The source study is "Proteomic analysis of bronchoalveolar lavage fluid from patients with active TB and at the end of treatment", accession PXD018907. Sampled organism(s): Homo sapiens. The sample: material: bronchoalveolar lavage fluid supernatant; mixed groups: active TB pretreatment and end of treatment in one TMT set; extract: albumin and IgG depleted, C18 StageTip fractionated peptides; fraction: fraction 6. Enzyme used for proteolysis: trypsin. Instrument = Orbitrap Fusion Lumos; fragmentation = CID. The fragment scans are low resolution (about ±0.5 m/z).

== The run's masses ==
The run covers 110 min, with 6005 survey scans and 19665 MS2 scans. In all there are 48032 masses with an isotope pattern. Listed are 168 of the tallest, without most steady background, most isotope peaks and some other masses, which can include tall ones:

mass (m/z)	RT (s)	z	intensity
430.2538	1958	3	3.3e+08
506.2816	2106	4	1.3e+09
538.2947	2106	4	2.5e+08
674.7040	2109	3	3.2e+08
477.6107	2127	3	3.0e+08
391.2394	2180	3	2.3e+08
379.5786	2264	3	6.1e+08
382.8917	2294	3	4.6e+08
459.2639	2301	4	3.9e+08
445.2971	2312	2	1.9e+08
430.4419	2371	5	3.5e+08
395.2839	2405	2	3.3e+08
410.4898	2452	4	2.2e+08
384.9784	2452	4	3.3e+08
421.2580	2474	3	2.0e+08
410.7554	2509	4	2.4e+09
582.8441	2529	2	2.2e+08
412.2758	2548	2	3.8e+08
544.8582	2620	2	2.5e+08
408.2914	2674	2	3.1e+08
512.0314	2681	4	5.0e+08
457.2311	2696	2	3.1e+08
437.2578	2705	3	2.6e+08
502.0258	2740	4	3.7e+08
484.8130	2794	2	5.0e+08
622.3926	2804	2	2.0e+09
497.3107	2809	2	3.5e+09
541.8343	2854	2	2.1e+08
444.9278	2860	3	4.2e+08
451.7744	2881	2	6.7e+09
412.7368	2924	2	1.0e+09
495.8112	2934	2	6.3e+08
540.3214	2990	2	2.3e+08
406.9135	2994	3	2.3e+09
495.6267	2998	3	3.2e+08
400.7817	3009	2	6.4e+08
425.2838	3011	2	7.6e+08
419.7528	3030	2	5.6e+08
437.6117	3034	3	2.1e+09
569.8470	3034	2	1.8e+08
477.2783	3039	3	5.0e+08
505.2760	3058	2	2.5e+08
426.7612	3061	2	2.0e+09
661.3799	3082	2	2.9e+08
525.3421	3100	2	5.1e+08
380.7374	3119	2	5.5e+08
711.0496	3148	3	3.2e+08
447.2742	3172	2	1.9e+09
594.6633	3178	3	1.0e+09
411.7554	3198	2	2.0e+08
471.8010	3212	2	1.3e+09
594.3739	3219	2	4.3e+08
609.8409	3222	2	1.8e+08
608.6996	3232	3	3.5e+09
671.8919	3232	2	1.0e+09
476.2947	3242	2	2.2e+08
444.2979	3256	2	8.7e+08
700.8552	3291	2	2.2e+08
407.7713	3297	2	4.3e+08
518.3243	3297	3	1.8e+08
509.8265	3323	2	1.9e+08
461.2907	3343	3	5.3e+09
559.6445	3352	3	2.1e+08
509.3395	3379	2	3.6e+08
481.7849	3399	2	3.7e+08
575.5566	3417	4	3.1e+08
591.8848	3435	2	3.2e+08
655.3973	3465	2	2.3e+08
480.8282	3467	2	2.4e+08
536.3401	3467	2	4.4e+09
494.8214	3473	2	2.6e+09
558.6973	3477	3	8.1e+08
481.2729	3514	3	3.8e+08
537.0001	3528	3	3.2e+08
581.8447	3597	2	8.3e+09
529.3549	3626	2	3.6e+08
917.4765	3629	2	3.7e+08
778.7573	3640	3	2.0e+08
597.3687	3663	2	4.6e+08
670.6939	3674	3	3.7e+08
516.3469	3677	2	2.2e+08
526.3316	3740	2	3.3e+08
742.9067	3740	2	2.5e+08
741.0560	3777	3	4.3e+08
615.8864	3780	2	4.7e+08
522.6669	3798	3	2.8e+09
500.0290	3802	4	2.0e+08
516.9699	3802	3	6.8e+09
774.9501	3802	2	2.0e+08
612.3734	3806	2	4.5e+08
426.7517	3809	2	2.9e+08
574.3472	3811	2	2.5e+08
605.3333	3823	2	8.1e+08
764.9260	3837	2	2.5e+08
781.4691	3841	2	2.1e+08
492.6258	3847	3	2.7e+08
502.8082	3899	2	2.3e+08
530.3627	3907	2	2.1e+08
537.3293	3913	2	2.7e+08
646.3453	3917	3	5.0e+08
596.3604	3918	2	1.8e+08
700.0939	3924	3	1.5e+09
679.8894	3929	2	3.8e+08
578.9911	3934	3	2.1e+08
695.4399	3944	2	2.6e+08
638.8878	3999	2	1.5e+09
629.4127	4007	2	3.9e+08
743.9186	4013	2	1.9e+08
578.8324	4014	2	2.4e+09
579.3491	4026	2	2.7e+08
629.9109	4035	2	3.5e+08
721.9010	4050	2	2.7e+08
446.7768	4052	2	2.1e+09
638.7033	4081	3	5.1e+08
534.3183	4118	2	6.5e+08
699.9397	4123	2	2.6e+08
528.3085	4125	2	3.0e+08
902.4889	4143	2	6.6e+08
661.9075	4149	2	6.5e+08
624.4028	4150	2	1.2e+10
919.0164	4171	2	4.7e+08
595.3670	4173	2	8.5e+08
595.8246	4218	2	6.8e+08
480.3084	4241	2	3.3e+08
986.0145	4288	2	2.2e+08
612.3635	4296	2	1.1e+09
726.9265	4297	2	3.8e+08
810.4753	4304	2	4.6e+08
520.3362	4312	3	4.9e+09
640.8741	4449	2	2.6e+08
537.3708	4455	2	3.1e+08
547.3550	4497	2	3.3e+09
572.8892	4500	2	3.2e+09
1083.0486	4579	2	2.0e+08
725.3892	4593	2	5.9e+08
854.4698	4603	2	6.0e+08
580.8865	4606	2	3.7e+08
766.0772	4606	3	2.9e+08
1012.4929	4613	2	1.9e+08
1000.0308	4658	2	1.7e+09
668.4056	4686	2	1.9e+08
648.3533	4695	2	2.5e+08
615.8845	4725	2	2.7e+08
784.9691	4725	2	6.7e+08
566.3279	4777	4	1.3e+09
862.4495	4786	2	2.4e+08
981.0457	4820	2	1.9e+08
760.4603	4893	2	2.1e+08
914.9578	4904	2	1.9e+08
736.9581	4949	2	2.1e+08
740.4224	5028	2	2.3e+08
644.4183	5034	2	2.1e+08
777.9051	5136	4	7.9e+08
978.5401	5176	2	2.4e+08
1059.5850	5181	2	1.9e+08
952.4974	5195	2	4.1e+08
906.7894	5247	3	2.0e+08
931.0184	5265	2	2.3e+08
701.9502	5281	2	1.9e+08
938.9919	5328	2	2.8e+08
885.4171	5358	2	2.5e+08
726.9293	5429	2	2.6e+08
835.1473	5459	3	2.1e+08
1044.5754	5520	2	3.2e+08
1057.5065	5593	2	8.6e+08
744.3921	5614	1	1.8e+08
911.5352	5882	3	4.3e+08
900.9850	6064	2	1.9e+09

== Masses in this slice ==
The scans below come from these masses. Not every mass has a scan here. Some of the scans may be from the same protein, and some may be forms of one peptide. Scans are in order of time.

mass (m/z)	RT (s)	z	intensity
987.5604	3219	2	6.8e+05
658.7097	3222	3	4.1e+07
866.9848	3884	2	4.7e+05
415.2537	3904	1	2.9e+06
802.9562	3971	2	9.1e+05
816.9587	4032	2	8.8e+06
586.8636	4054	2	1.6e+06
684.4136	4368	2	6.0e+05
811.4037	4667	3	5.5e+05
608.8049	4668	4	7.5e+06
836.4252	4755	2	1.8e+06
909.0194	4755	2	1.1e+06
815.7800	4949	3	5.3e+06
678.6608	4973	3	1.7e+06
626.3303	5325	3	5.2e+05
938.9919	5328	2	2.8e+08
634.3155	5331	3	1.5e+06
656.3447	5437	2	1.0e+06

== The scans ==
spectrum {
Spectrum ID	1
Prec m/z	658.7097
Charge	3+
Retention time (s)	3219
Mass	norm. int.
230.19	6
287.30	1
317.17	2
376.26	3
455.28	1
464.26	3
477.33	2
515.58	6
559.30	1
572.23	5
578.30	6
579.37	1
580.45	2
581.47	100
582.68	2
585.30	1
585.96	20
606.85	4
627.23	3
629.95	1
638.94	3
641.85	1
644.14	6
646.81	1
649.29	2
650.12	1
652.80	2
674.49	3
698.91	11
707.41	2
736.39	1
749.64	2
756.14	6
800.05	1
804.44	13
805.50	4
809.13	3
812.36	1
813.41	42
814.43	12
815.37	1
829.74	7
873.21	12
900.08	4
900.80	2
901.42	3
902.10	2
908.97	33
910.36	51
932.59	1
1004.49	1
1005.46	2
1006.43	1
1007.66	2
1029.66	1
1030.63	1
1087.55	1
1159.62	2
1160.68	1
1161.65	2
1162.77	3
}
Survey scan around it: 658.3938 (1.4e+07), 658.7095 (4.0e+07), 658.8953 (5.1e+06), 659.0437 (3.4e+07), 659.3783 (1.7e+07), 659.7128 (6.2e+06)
Best hit: (tmt)-SFYADK(tmt)PETTK(tmt) - 99%
Interpreted peaks: [(317.17, "b1"), (376.26, "y1"), (464.26, "b2"), (477.33, "y2"), (578.30, "y3"), (579.37, "y3 M+1"), (581.47, "y6^2+"), (585.96, "b6^2+"), (627.23, "b3"), (638.94, "y7^2+"), (652.80, "p-18^3+"), (674.49, "y8^2+"), (698.91, "b8^2+"), (756.14, "y9^2+"), (804.44, "y5"), (805.50, "y5 M+1"), (813.41, "b5"), (814.43, "b5 M+1"), (829.74, "y10^2+"), (1161.65, "y6")]

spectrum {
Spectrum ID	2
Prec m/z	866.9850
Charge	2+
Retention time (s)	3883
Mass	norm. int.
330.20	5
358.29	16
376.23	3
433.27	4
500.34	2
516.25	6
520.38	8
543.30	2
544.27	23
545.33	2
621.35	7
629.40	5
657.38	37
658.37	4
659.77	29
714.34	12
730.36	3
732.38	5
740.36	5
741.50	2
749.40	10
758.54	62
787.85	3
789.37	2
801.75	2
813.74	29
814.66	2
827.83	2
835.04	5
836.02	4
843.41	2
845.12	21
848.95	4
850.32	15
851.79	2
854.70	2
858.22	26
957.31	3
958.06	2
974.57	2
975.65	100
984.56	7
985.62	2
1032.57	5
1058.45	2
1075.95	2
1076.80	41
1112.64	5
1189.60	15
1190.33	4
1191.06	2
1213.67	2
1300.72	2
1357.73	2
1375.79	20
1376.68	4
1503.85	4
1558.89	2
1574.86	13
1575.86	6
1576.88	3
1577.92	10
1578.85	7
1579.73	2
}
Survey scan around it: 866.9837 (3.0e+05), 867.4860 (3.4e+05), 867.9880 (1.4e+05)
Best hit: (tmt)-QWLTPEQTSGK(tmt) - 99%
Interpreted peaks: [(330.20, "a1"), (358.29, "b1"), (376.23, "y1"), (433.27, "y2"), (516.25, "a2"), (520.38, "y3"), (544.27, "b2"), (545.33, "b2 M+1"), (621.35, "y4"), (629.40, "a3"), (657.38, "b3"), (658.37, "b3 M+1"), (730.36, "a4"), (732.38, "y5-17"), (740.36, "b4-18"), (749.40, "y5"), (758.54, "b4"), (858.22, "p-18^2+"), (975.65, "y7"), (984.56, "b6"), (985.62, "b6 M+1"), (1076.80, "y8"), (1112.64, "b7"), (1189.60, "y9"), (1213.67, "b8"), (1300.72, "b9"), (1375.79, "y10"), (1376.68, "y10 M+1")]

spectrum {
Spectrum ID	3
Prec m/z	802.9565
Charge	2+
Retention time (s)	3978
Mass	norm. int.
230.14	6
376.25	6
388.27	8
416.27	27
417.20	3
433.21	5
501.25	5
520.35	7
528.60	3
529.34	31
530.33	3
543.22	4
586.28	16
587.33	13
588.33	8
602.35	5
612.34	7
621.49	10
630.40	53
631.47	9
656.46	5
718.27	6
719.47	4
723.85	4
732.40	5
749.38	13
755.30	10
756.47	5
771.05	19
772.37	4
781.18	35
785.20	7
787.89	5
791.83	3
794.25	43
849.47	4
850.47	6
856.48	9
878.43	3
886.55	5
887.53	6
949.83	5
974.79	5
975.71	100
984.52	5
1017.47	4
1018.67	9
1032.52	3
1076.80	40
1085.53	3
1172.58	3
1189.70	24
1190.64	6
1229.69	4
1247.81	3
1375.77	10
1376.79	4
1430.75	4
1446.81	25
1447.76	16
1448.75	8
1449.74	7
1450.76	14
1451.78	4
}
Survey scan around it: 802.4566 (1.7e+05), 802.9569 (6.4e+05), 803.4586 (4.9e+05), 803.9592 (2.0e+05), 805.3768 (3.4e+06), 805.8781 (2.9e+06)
Against scan 2, this peptide measures about 128.06 Da lighter. Shared peaks include that scan's y1, y2, y3, y4, y5, y7, y8 and y9. Moved by the same mass: that scan's b2 to 416.27 (b1 here), b3 to 529.34 (b2 here), b4 to 630.40 (b3 here), b6 to 856.48 (b5 here), b7 to 984.52 (b6 here).
Best hit: (tmt)-WLTPEQTSGK(tmt) - 99%
Interpreted peaks: [(376.25, "y1"), (388.27, "a1"), (416.27, "b1"), (417.20, "b1 M+1"), (433.21, "y2"), (520.35, "y3"), (529.34, "b2"), (530.33, "b2 M+1"), (586.28, "y9-18^2+"), (602.35, "a3"), (612.34, "b3-18"), (621.49, "y4"), (630.40, "b3"), (631.47, "b3 M+1"), (732.40, "y5-17"), (749.38, "y5"), (794.25, "p-18^2+"), (856.48, "b5"), (878.43, "y6"), (975.71, "y7"), (984.52, "b6"), (1076.80, "y8"), (1085.53, "b7"), (1189.70, "y9"), (1190.64, "y9 M+1"), (1229.69, "b9")]

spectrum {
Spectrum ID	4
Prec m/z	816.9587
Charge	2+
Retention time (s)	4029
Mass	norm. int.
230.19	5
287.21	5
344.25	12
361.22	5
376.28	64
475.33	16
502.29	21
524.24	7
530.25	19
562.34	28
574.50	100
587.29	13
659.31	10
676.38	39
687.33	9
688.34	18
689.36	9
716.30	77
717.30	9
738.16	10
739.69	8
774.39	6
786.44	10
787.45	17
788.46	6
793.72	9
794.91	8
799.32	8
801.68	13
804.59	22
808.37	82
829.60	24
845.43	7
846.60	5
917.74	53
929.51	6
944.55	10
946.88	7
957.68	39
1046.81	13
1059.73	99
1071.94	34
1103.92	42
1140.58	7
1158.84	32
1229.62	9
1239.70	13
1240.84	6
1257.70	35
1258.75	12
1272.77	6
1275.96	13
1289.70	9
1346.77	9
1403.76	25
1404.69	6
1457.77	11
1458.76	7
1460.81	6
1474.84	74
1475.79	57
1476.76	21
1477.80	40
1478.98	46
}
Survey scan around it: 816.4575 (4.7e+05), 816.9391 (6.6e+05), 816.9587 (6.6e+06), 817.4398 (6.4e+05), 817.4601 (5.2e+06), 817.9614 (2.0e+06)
Best hit: (tmt)-GGWGELQNSVK(tmt) - 99%
Interpreted peaks: [(287.21, "b1"), (344.25, "b2"), (376.28, "y1"), (475.33, "y2"), (502.29, "a3"), (524.24, "y7^2+"), (530.25, "b3"), (562.34, "y3"), (587.29, "b4"), (676.38, "y4"), (716.30, "b5"), (717.30, "b5 M+1"), (804.59, "y5"), (808.37, "p-18^2+"), (829.60, "b6"), (917.74, "y6"), (929.51, "a7"), (957.68, "b7"), (1046.81, "y7"), (1103.92, "y8"), (1140.58, "b9-18"), (1158.84, "b9"), (1239.70, "b10-18"), (1257.70, "b10"), (1258.75, "b10 M+1"), (1272.77, "y9-17"), (1289.70, "y9"), (1346.77, "y10")]

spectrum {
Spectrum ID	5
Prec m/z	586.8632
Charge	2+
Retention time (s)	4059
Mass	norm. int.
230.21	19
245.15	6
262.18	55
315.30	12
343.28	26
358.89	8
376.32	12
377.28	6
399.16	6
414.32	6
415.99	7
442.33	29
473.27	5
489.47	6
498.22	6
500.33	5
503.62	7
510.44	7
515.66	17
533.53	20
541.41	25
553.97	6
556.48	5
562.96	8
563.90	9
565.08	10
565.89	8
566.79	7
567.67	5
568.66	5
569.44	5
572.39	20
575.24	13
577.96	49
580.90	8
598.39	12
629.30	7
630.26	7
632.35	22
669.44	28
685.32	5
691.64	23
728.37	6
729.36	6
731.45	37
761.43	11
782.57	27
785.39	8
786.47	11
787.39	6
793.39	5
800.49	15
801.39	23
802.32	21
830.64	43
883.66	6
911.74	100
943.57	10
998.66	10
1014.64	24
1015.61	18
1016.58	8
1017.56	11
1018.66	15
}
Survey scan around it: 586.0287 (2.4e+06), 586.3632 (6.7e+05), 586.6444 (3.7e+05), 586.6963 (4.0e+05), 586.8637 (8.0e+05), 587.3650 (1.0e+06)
Best hit: (tmt)-LVVGALESR - 99%
Interpreted peaks: [(245.15, "y2-17"), (262.18, "y2"), (315.30, "a1"), (343.28, "b1"), (414.32, "a2"), (442.33, "b2"), (541.41, "b3"), (575.24, "y5"), (577.96, "p-18^2+"), (598.39, "b4"), (632.35, "y6"), (669.44, "b5"), (731.45, "y7"), (782.57, "b6"), (830.64, "y8"), (883.66, "a7"), (911.74, "b7"), (998.66, "b8")]

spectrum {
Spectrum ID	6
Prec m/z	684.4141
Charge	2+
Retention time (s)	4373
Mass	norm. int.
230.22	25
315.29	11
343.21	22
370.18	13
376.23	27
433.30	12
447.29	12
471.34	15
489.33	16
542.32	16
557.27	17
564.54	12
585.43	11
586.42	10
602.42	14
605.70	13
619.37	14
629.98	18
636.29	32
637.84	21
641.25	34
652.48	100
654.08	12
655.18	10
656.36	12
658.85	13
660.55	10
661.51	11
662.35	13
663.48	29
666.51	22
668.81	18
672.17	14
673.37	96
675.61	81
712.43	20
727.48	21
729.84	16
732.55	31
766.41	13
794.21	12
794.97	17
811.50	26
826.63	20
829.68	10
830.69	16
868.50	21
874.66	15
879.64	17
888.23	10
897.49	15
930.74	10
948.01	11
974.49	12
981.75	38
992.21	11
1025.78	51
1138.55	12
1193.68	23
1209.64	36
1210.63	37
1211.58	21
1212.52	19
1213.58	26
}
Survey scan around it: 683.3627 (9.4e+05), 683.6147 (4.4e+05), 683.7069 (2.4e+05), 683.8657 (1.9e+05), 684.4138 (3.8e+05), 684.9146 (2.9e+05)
Best hit: (tmt)-LQAVAVGLPDR - 99%
Interpreted peaks: [(315.29, "a1"), (343.21, "b1"), (370.18, "y3-17"), (471.34, "b2"), (542.32, "b3"), (557.27, "y5"), (641.25, "b4"), (656.36, "y6"), (675.61, "p-18^2+"), (712.43, "b5"), (727.48, "y7"), (811.50, "b6"), (826.63, "y8"), (868.50, "b7"), (897.49, "y9"), (981.75, "b8"), (1025.78, "y10"), (1193.68, "b10")]

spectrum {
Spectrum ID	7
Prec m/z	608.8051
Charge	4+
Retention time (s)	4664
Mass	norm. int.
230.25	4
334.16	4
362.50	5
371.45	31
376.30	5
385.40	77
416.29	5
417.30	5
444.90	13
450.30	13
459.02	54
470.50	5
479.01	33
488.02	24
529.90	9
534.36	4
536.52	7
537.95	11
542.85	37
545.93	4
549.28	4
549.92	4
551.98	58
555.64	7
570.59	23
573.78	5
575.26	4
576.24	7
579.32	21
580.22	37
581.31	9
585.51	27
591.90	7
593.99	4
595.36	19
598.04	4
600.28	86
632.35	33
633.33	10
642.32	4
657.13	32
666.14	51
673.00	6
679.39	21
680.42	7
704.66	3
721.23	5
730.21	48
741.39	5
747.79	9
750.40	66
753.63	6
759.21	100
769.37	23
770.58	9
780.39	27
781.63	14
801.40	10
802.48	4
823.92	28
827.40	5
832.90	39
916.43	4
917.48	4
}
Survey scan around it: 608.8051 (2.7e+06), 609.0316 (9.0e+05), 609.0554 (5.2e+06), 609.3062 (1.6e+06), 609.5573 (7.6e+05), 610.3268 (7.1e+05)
Best hit: (tmt)-TWDHFWLNEGHTVYLER - 99%
Interpreted peaks: [(385.40, "b4^2+"), (417.30, "y3"), (459.02, "b5^2+"), (488.02, "y8^2+"), (580.22, "y4"), (581.31, "y4 M+1"), (585.51, "b12^3+"), (632.35, "b3"), (633.33, "b3 M+1"), (666.14, "y11^2+"), (679.39, "y5"), (680.42, "y5 M+1"), (730.21, "b9^2+"), (741.39, "a4"), (759.21, "y12^2+"), (769.37, "b4"), (780.39, "y6"), (832.90, "y13^2+"), (916.43, "b5"), (917.48, "y7")]

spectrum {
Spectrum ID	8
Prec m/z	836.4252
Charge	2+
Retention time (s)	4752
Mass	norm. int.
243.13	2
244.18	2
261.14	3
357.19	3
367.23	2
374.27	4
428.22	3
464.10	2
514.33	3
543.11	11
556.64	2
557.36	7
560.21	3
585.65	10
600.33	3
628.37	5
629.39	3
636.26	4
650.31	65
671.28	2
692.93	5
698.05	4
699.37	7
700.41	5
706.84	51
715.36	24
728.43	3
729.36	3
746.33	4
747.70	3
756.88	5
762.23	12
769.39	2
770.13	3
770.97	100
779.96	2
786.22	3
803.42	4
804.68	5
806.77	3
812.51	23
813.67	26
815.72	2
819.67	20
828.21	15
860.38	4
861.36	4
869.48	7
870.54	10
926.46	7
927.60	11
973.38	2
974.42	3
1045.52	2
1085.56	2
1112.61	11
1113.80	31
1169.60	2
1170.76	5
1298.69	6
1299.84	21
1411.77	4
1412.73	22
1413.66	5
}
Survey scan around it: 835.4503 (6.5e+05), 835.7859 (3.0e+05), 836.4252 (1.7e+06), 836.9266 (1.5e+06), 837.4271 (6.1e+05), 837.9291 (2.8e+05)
Best hit: (tmt)-HFNALGGWGELQN - 99%
Interpreted peaks: [(243.13, "y2-18"), (261.14, "y2"), (357.19, "y3-17"), (367.23, "b1"), (374.27, "y3"), (514.33, "b2"), (560.21, "y5"), (585.65, "b9^2+"), (600.33, "a3"), (628.37, "b3"), (650.31, "b10^2+"), (699.37, "b4"), (706.84, "b11^2+"), (728.43, "y6-18"), (729.36, "y6-17"), (746.33, "y6"), (803.42, "y7"), (812.51, "b5"), (828.21, "p-17^2+"), (860.38, "y8"), (869.48, "b6"), (926.46, "b7"), (1112.61, "b8"), (1169.60, "b9"), (1298.69, "b10"), (1411.77, "b11")]

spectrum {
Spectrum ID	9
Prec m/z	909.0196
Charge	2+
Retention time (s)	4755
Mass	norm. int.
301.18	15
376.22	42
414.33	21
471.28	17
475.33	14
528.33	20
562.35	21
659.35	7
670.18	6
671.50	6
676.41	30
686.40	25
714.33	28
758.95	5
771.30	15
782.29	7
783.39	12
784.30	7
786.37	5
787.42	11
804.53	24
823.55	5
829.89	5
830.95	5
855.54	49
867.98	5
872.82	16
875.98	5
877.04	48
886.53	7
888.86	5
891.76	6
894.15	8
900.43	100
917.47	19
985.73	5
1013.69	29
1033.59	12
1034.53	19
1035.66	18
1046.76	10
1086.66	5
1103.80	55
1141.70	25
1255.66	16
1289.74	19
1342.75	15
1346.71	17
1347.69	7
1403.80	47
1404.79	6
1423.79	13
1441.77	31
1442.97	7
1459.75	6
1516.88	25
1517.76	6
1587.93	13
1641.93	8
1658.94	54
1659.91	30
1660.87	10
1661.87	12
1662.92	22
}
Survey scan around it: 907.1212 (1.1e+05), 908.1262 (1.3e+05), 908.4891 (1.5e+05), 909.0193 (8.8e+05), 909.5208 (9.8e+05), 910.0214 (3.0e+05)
Compared with scan 4, this peptide measures about 184.12 Da heavier. Shared peaks include scan 4's y3, y4, y5, y6, y7, y8, y9 and y10. Shifted by that mass: scan 4's b1 to 471.28 (b3 here), b2 to 528.33 (b4 here), b3 to 714.33 (b5 here), b4 to 771.30 (b6 here), b6 to 1013.69 (b8 here).
Best hit: (tmt)-ALGGWGELQNSVK(tmt) - 99%
Interpreted peaks: [(301.18, "b1"), (376.22, "y1"), (414.33, "b2"), (471.28, "b3"), (475.33, "y2"), (528.33, "b4"), (562.35, "y3"), (659.35, "y4-17"), (676.41, "y4"), (686.40, "a5"), (714.33, "b5"), (758.95, "y12^2+"), (771.30, "b6"), (786.37, "y5-18"), (787.42, "y5-17"), (804.53, "y5"), (917.47, "y6"), (1013.69, "b8"), (1046.76, "y7"), (1086.66, "y8-17"), (1103.80, "y8"), (1141.70, "b9"), (1255.66, "b10"), (1289.74, "y9"), (1342.75, "b11"), (1346.71, "y10"), (1347.69, "y10 M+1"), (1403.80, "y11"), (1404.79, "y11 M+1"), (1423.79, "b12-18"), (1441.77, "b12"), (1516.88, "y12"), (1517.76, "y12 M+1")]

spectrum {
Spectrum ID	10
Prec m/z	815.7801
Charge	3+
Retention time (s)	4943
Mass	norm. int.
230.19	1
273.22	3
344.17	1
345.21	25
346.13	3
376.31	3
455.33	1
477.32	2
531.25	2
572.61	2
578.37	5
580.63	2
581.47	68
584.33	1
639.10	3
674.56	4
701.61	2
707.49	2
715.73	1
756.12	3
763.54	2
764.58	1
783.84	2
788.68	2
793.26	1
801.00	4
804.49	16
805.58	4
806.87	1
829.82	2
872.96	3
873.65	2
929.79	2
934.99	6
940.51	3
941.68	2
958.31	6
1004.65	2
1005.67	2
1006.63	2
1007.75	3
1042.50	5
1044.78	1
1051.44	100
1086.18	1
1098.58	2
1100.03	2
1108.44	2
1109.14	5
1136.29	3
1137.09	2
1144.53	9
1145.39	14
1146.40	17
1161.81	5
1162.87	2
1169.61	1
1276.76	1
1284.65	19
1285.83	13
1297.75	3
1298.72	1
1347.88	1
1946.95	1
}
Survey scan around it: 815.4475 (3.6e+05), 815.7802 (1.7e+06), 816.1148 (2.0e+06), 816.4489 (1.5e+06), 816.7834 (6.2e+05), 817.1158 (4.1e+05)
Compared with scan 1, this peptide measures about 471.21 Da heavier. Recurring here: that scan's y2, y3, y5, y6, y6^2+, y8^2+, y9^2+ and y10^2+. Moved by the same mass: scan 1's b3 to 1098.58 (b7 here), b5 to 1284.65 (b9 here).
Best hit: (tmt)-N(deam)WGLSFYADK(tmt)PETTK(tmt) - 98%
Interpreted peaks: [(345.21, "b1"), (376.31, "y1"), (477.32, "y2"), (531.25, "b2"), (578.37, "y3"), (581.47, "y6^2+"), (674.56, "y8^2+"), (756.12, "y9^2+"), (804.49, "y5"), (805.58, "y5 M+1"), (829.82, "y10^2+"), (872.96, "y11^2+"), (958.31, "y13^2+"), (1051.44, "y14^2+"), (1098.58, "b7"), (1161.81, "y6"), (1162.87, "y6 M+1"), (1169.61, "b8"), (1276.76, "y7"), (1284.65, "b9"), (1285.83, "b9 M+1"), (1347.88, "y8")]

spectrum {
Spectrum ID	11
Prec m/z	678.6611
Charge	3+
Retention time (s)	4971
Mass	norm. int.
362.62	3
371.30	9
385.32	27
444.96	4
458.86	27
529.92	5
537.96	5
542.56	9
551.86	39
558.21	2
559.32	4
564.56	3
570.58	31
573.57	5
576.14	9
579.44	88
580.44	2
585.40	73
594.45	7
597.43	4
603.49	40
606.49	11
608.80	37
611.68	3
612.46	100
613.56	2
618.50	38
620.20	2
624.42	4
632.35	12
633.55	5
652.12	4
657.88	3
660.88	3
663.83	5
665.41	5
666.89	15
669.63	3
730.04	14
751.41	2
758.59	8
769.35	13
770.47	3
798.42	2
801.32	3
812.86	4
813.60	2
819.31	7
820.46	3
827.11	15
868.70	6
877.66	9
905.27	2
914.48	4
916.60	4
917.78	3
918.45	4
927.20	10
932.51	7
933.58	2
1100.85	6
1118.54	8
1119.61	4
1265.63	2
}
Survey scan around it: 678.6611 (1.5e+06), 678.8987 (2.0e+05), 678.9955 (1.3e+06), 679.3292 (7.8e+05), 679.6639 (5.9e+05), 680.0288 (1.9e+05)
Relative to scan 7, the neutral mass is about 398.23 Da lighter. Shared peaks include scan 7's b3, b4, b4^2+, b5^2+, b9^2+ and b12^3+.
Best hit: (tmt)-TWDHFWLNEGHTVY - 99%
Interpreted peaks: [(385.32, "b4^2+"), (458.86, "b5^2+"), (551.86, "b6^2+ or b11^3+"), (558.21, "y5-18"), (576.14, "y5"), (585.40, "b12^3+"), (608.80, "b7^2+"), (618.50, "b13^3+"), (632.35, "b3"), (633.55, "b3 M+1"), (665.41, "b8^2+"), (730.04, "b9^2+"), (751.41, "b4-18"), (769.35, "b4"), (770.47, "b4 M+1"), (801.32, "y7-18"), (819.31, "y7"), (820.46, "y7 M+1"), (827.11, "b11^2+"), (877.66, "b12^2+"), (914.48, "y8-18"), (927.20, "b13^2+"), (932.51, "y8"), (933.58, "y8 M+1"), (1118.54, "y9"), (1119.61, "y9 M+1"), (1265.63, "y10")]

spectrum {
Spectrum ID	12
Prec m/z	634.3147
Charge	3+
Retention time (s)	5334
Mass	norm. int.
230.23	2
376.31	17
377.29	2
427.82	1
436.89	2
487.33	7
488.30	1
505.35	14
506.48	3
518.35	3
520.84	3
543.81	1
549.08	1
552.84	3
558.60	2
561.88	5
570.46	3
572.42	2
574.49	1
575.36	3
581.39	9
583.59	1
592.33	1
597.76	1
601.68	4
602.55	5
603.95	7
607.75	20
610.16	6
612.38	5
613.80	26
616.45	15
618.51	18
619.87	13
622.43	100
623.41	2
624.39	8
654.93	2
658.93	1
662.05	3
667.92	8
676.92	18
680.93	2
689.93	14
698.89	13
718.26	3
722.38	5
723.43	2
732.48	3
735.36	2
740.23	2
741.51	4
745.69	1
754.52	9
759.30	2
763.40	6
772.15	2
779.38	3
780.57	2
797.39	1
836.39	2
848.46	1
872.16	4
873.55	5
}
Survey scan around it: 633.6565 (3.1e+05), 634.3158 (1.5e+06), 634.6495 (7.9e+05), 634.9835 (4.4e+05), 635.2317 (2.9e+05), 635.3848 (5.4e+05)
Best hit: (tmt)-TLMFGSYLDDEK(tmt) with an aluminium ion in place of three protons (+23.958 Da) (unlocalised) - 90%
Interpreted peaks: [(376.31, "y1"), (377.29, "y1 M+1"), (487.33, "y2-18"), (488.30, "y2-18 M+1"), (505.35, "y2"), (506.48, "y2 M+1"), (518.35, "y6^2+"), (561.88, "y7^2+"), (575.36, "b3"), (581.39, "y8-18^2+"), (689.93, "b10-18^2+"), (698.89, "b10^2+"), (722.38, "b4"), (723.43, "b4 M+1"), (754.52, "b11-18^2+"), (763.40, "b11^2+"), (779.38, "b5"), (780.57, "b5 M+1")]

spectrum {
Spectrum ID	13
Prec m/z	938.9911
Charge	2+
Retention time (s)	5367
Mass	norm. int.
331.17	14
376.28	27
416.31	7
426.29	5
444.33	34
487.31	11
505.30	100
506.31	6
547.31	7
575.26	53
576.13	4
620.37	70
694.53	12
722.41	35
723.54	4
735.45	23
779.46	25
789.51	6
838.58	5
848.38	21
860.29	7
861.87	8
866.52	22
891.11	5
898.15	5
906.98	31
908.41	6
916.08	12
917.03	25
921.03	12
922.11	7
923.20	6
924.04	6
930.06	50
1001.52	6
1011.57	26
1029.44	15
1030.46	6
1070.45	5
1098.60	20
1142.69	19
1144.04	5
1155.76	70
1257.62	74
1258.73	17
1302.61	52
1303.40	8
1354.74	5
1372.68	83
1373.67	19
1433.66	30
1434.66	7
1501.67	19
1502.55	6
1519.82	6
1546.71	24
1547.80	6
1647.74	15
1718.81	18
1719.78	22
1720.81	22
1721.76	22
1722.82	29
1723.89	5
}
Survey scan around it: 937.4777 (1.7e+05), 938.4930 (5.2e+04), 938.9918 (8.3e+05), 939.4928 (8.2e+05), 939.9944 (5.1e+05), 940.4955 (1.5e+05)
Compared with scan 12, the neutral mass is about 23.95 Da lighter. Recurring here: that scan's b3, b4, b5, y1 and y2.
Best hit: (tmt)-TLMFGSYLDDEK(tmt) - 99%
Interpreted peaks: [(331.17, "b1"), (376.28, "y1"), (416.31, "a2"), (426.29, "b2-18"), (444.33, "b2"), (487.31, "y2-18"), (505.30, "y2"), (547.31, "a3"), (575.26, "b3"), (576.13, "b3 M+1"), (620.37, "y3"), (694.53, "a4"), (722.41, "b4"), (723.54, "b4 M+1"), (735.45, "y4"), (779.46, "b5"), (838.58, "a6"), (848.38, "y5"), (866.52, "b6"), (930.06, "p-18^2+"), (1001.52, "a7"), (1011.57, "y6"), (1029.44, "b7"), (1030.46, "b7 M+1"), (1098.60, "y7"), (1142.69, "b8"), (1155.76, "y8"), (1257.62, "b9"), (1258.73, "b9 M+1"), (1302.61, "y9"), (1354.74, "b10-18"), (1372.68, "b10"), (1373.67, "b10 M+1"), (1433.66, "y10"), (1434.66, "y10 M+1"), (1501.67, "b11"), (1502.55, "b11 M+1"), (1546.71, "y11"), (1547.80, "y11 M+1")]

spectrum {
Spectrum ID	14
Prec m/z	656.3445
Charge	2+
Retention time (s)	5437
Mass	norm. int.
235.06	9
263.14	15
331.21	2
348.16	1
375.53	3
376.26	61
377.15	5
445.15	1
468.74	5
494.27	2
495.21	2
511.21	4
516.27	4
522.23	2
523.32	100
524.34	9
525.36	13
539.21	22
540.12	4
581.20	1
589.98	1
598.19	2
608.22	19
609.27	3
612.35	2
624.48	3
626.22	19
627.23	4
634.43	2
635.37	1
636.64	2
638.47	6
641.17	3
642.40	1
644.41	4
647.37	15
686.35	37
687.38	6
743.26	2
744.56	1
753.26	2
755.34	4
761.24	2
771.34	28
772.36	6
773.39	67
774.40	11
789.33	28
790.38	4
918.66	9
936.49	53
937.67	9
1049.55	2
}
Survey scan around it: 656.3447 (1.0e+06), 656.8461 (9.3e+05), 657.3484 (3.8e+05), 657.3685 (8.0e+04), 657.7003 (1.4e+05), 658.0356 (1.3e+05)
Best hit: DFLYSYFK(tmt) - 99%
Interpreted peaks: [(235.06, "a2"), (263.14, "b2"), (348.16, "a3"), (376.26, "y1"), (377.15, "y1 M+1"), (468.74, "y5^2+"), (511.21, "a4"), (516.27, "y6-18^2+"), (523.32, "y2"), (524.34, "y2 M+1"), (525.36, "y6^2+"), (539.21, "b4"), (540.12, "b4 M+1"), (608.22, "b5-18"), (626.22, "b5"), (627.23, "b5 M+1"), (647.37, "p-18^2+"), (686.35, "y3"), (687.38, "y3 M+1"), (755.34, "y4-18"), (771.34, "b6-18"), (772.36, "b6-18 M+1"), (773.39, "y4"), (774.40, "y4 M+1"), (789.33, "b6"), (790.38, "b6 M+1"), (936.49, "y5"), (937.67, "y5 M+1"), (1049.55, "y6")]

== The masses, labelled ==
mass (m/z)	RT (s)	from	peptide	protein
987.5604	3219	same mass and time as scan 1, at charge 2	(tmt)-SFYADK(tmt)PETTK(tmt)	ORM2
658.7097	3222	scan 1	(tmt)-SFYADK(tmt)PETTK(tmt)	ORM2
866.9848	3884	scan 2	(tmt)-QWLTPEQTSGK(tmt)	LTA4H
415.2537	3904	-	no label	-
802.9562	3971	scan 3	(tmt)-WLTPEQTSGK(tmt)	LTA4H
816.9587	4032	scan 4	(tmt)-GGWGELQNSVK(tmt)	LTA4H
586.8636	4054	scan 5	(tmt)-LVVGALESR	LTA4H
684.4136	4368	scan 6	(tmt)-LQAVAVGLPDR	APOBR
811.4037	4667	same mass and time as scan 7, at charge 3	(tmt)-TWDHFWLNEGHTVYLER	LTA4H
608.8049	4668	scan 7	(tmt)-TWDHFWLNEGHTVYLER	LTA4H
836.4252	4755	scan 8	(tmt)-HFNALGGWGELQN	LTA4H
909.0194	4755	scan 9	(tmt)-ALGGWGELQNSVK(tmt)	LTA4H
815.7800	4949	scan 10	(tmt)-N(deam)WGLSFYADK(tmt)PETTK(tmt)	ORM2
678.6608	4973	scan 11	(tmt)-TWDHFWLNEGHTVY	LTA4H
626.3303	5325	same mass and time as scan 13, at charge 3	(tmt)-TLMFGSYLDDEK(tmt)	ORM2
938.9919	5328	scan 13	(tmt)-TLMFGSYLDDEK(tmt)	ORM2
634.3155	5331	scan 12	(tmt)-TLMFGSYLDDEK(tmt) with an aluminium ion in place of three protons (+23.958 Da) (unlocalised)	ORM2
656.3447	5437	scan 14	DFLYSYFK(tmt)	LTA4H

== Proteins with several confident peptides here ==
- Scans 1, 10, 12 and 13: 3 peptides of Alpha-1-acid glycoprotein 2 (ORM2, P19652). These scans cover residues 127-153 of its 201 residues.
- Scans 2, 3, 4, 5, 7, 8, 9, 11 and 14: 9 peptides of Leukotriene A-4 hydrolase (LTA4H, P09960). These scans cover residues 117-127, 205-213, 311-327, 340-355 and 427-434 of its 611 residues.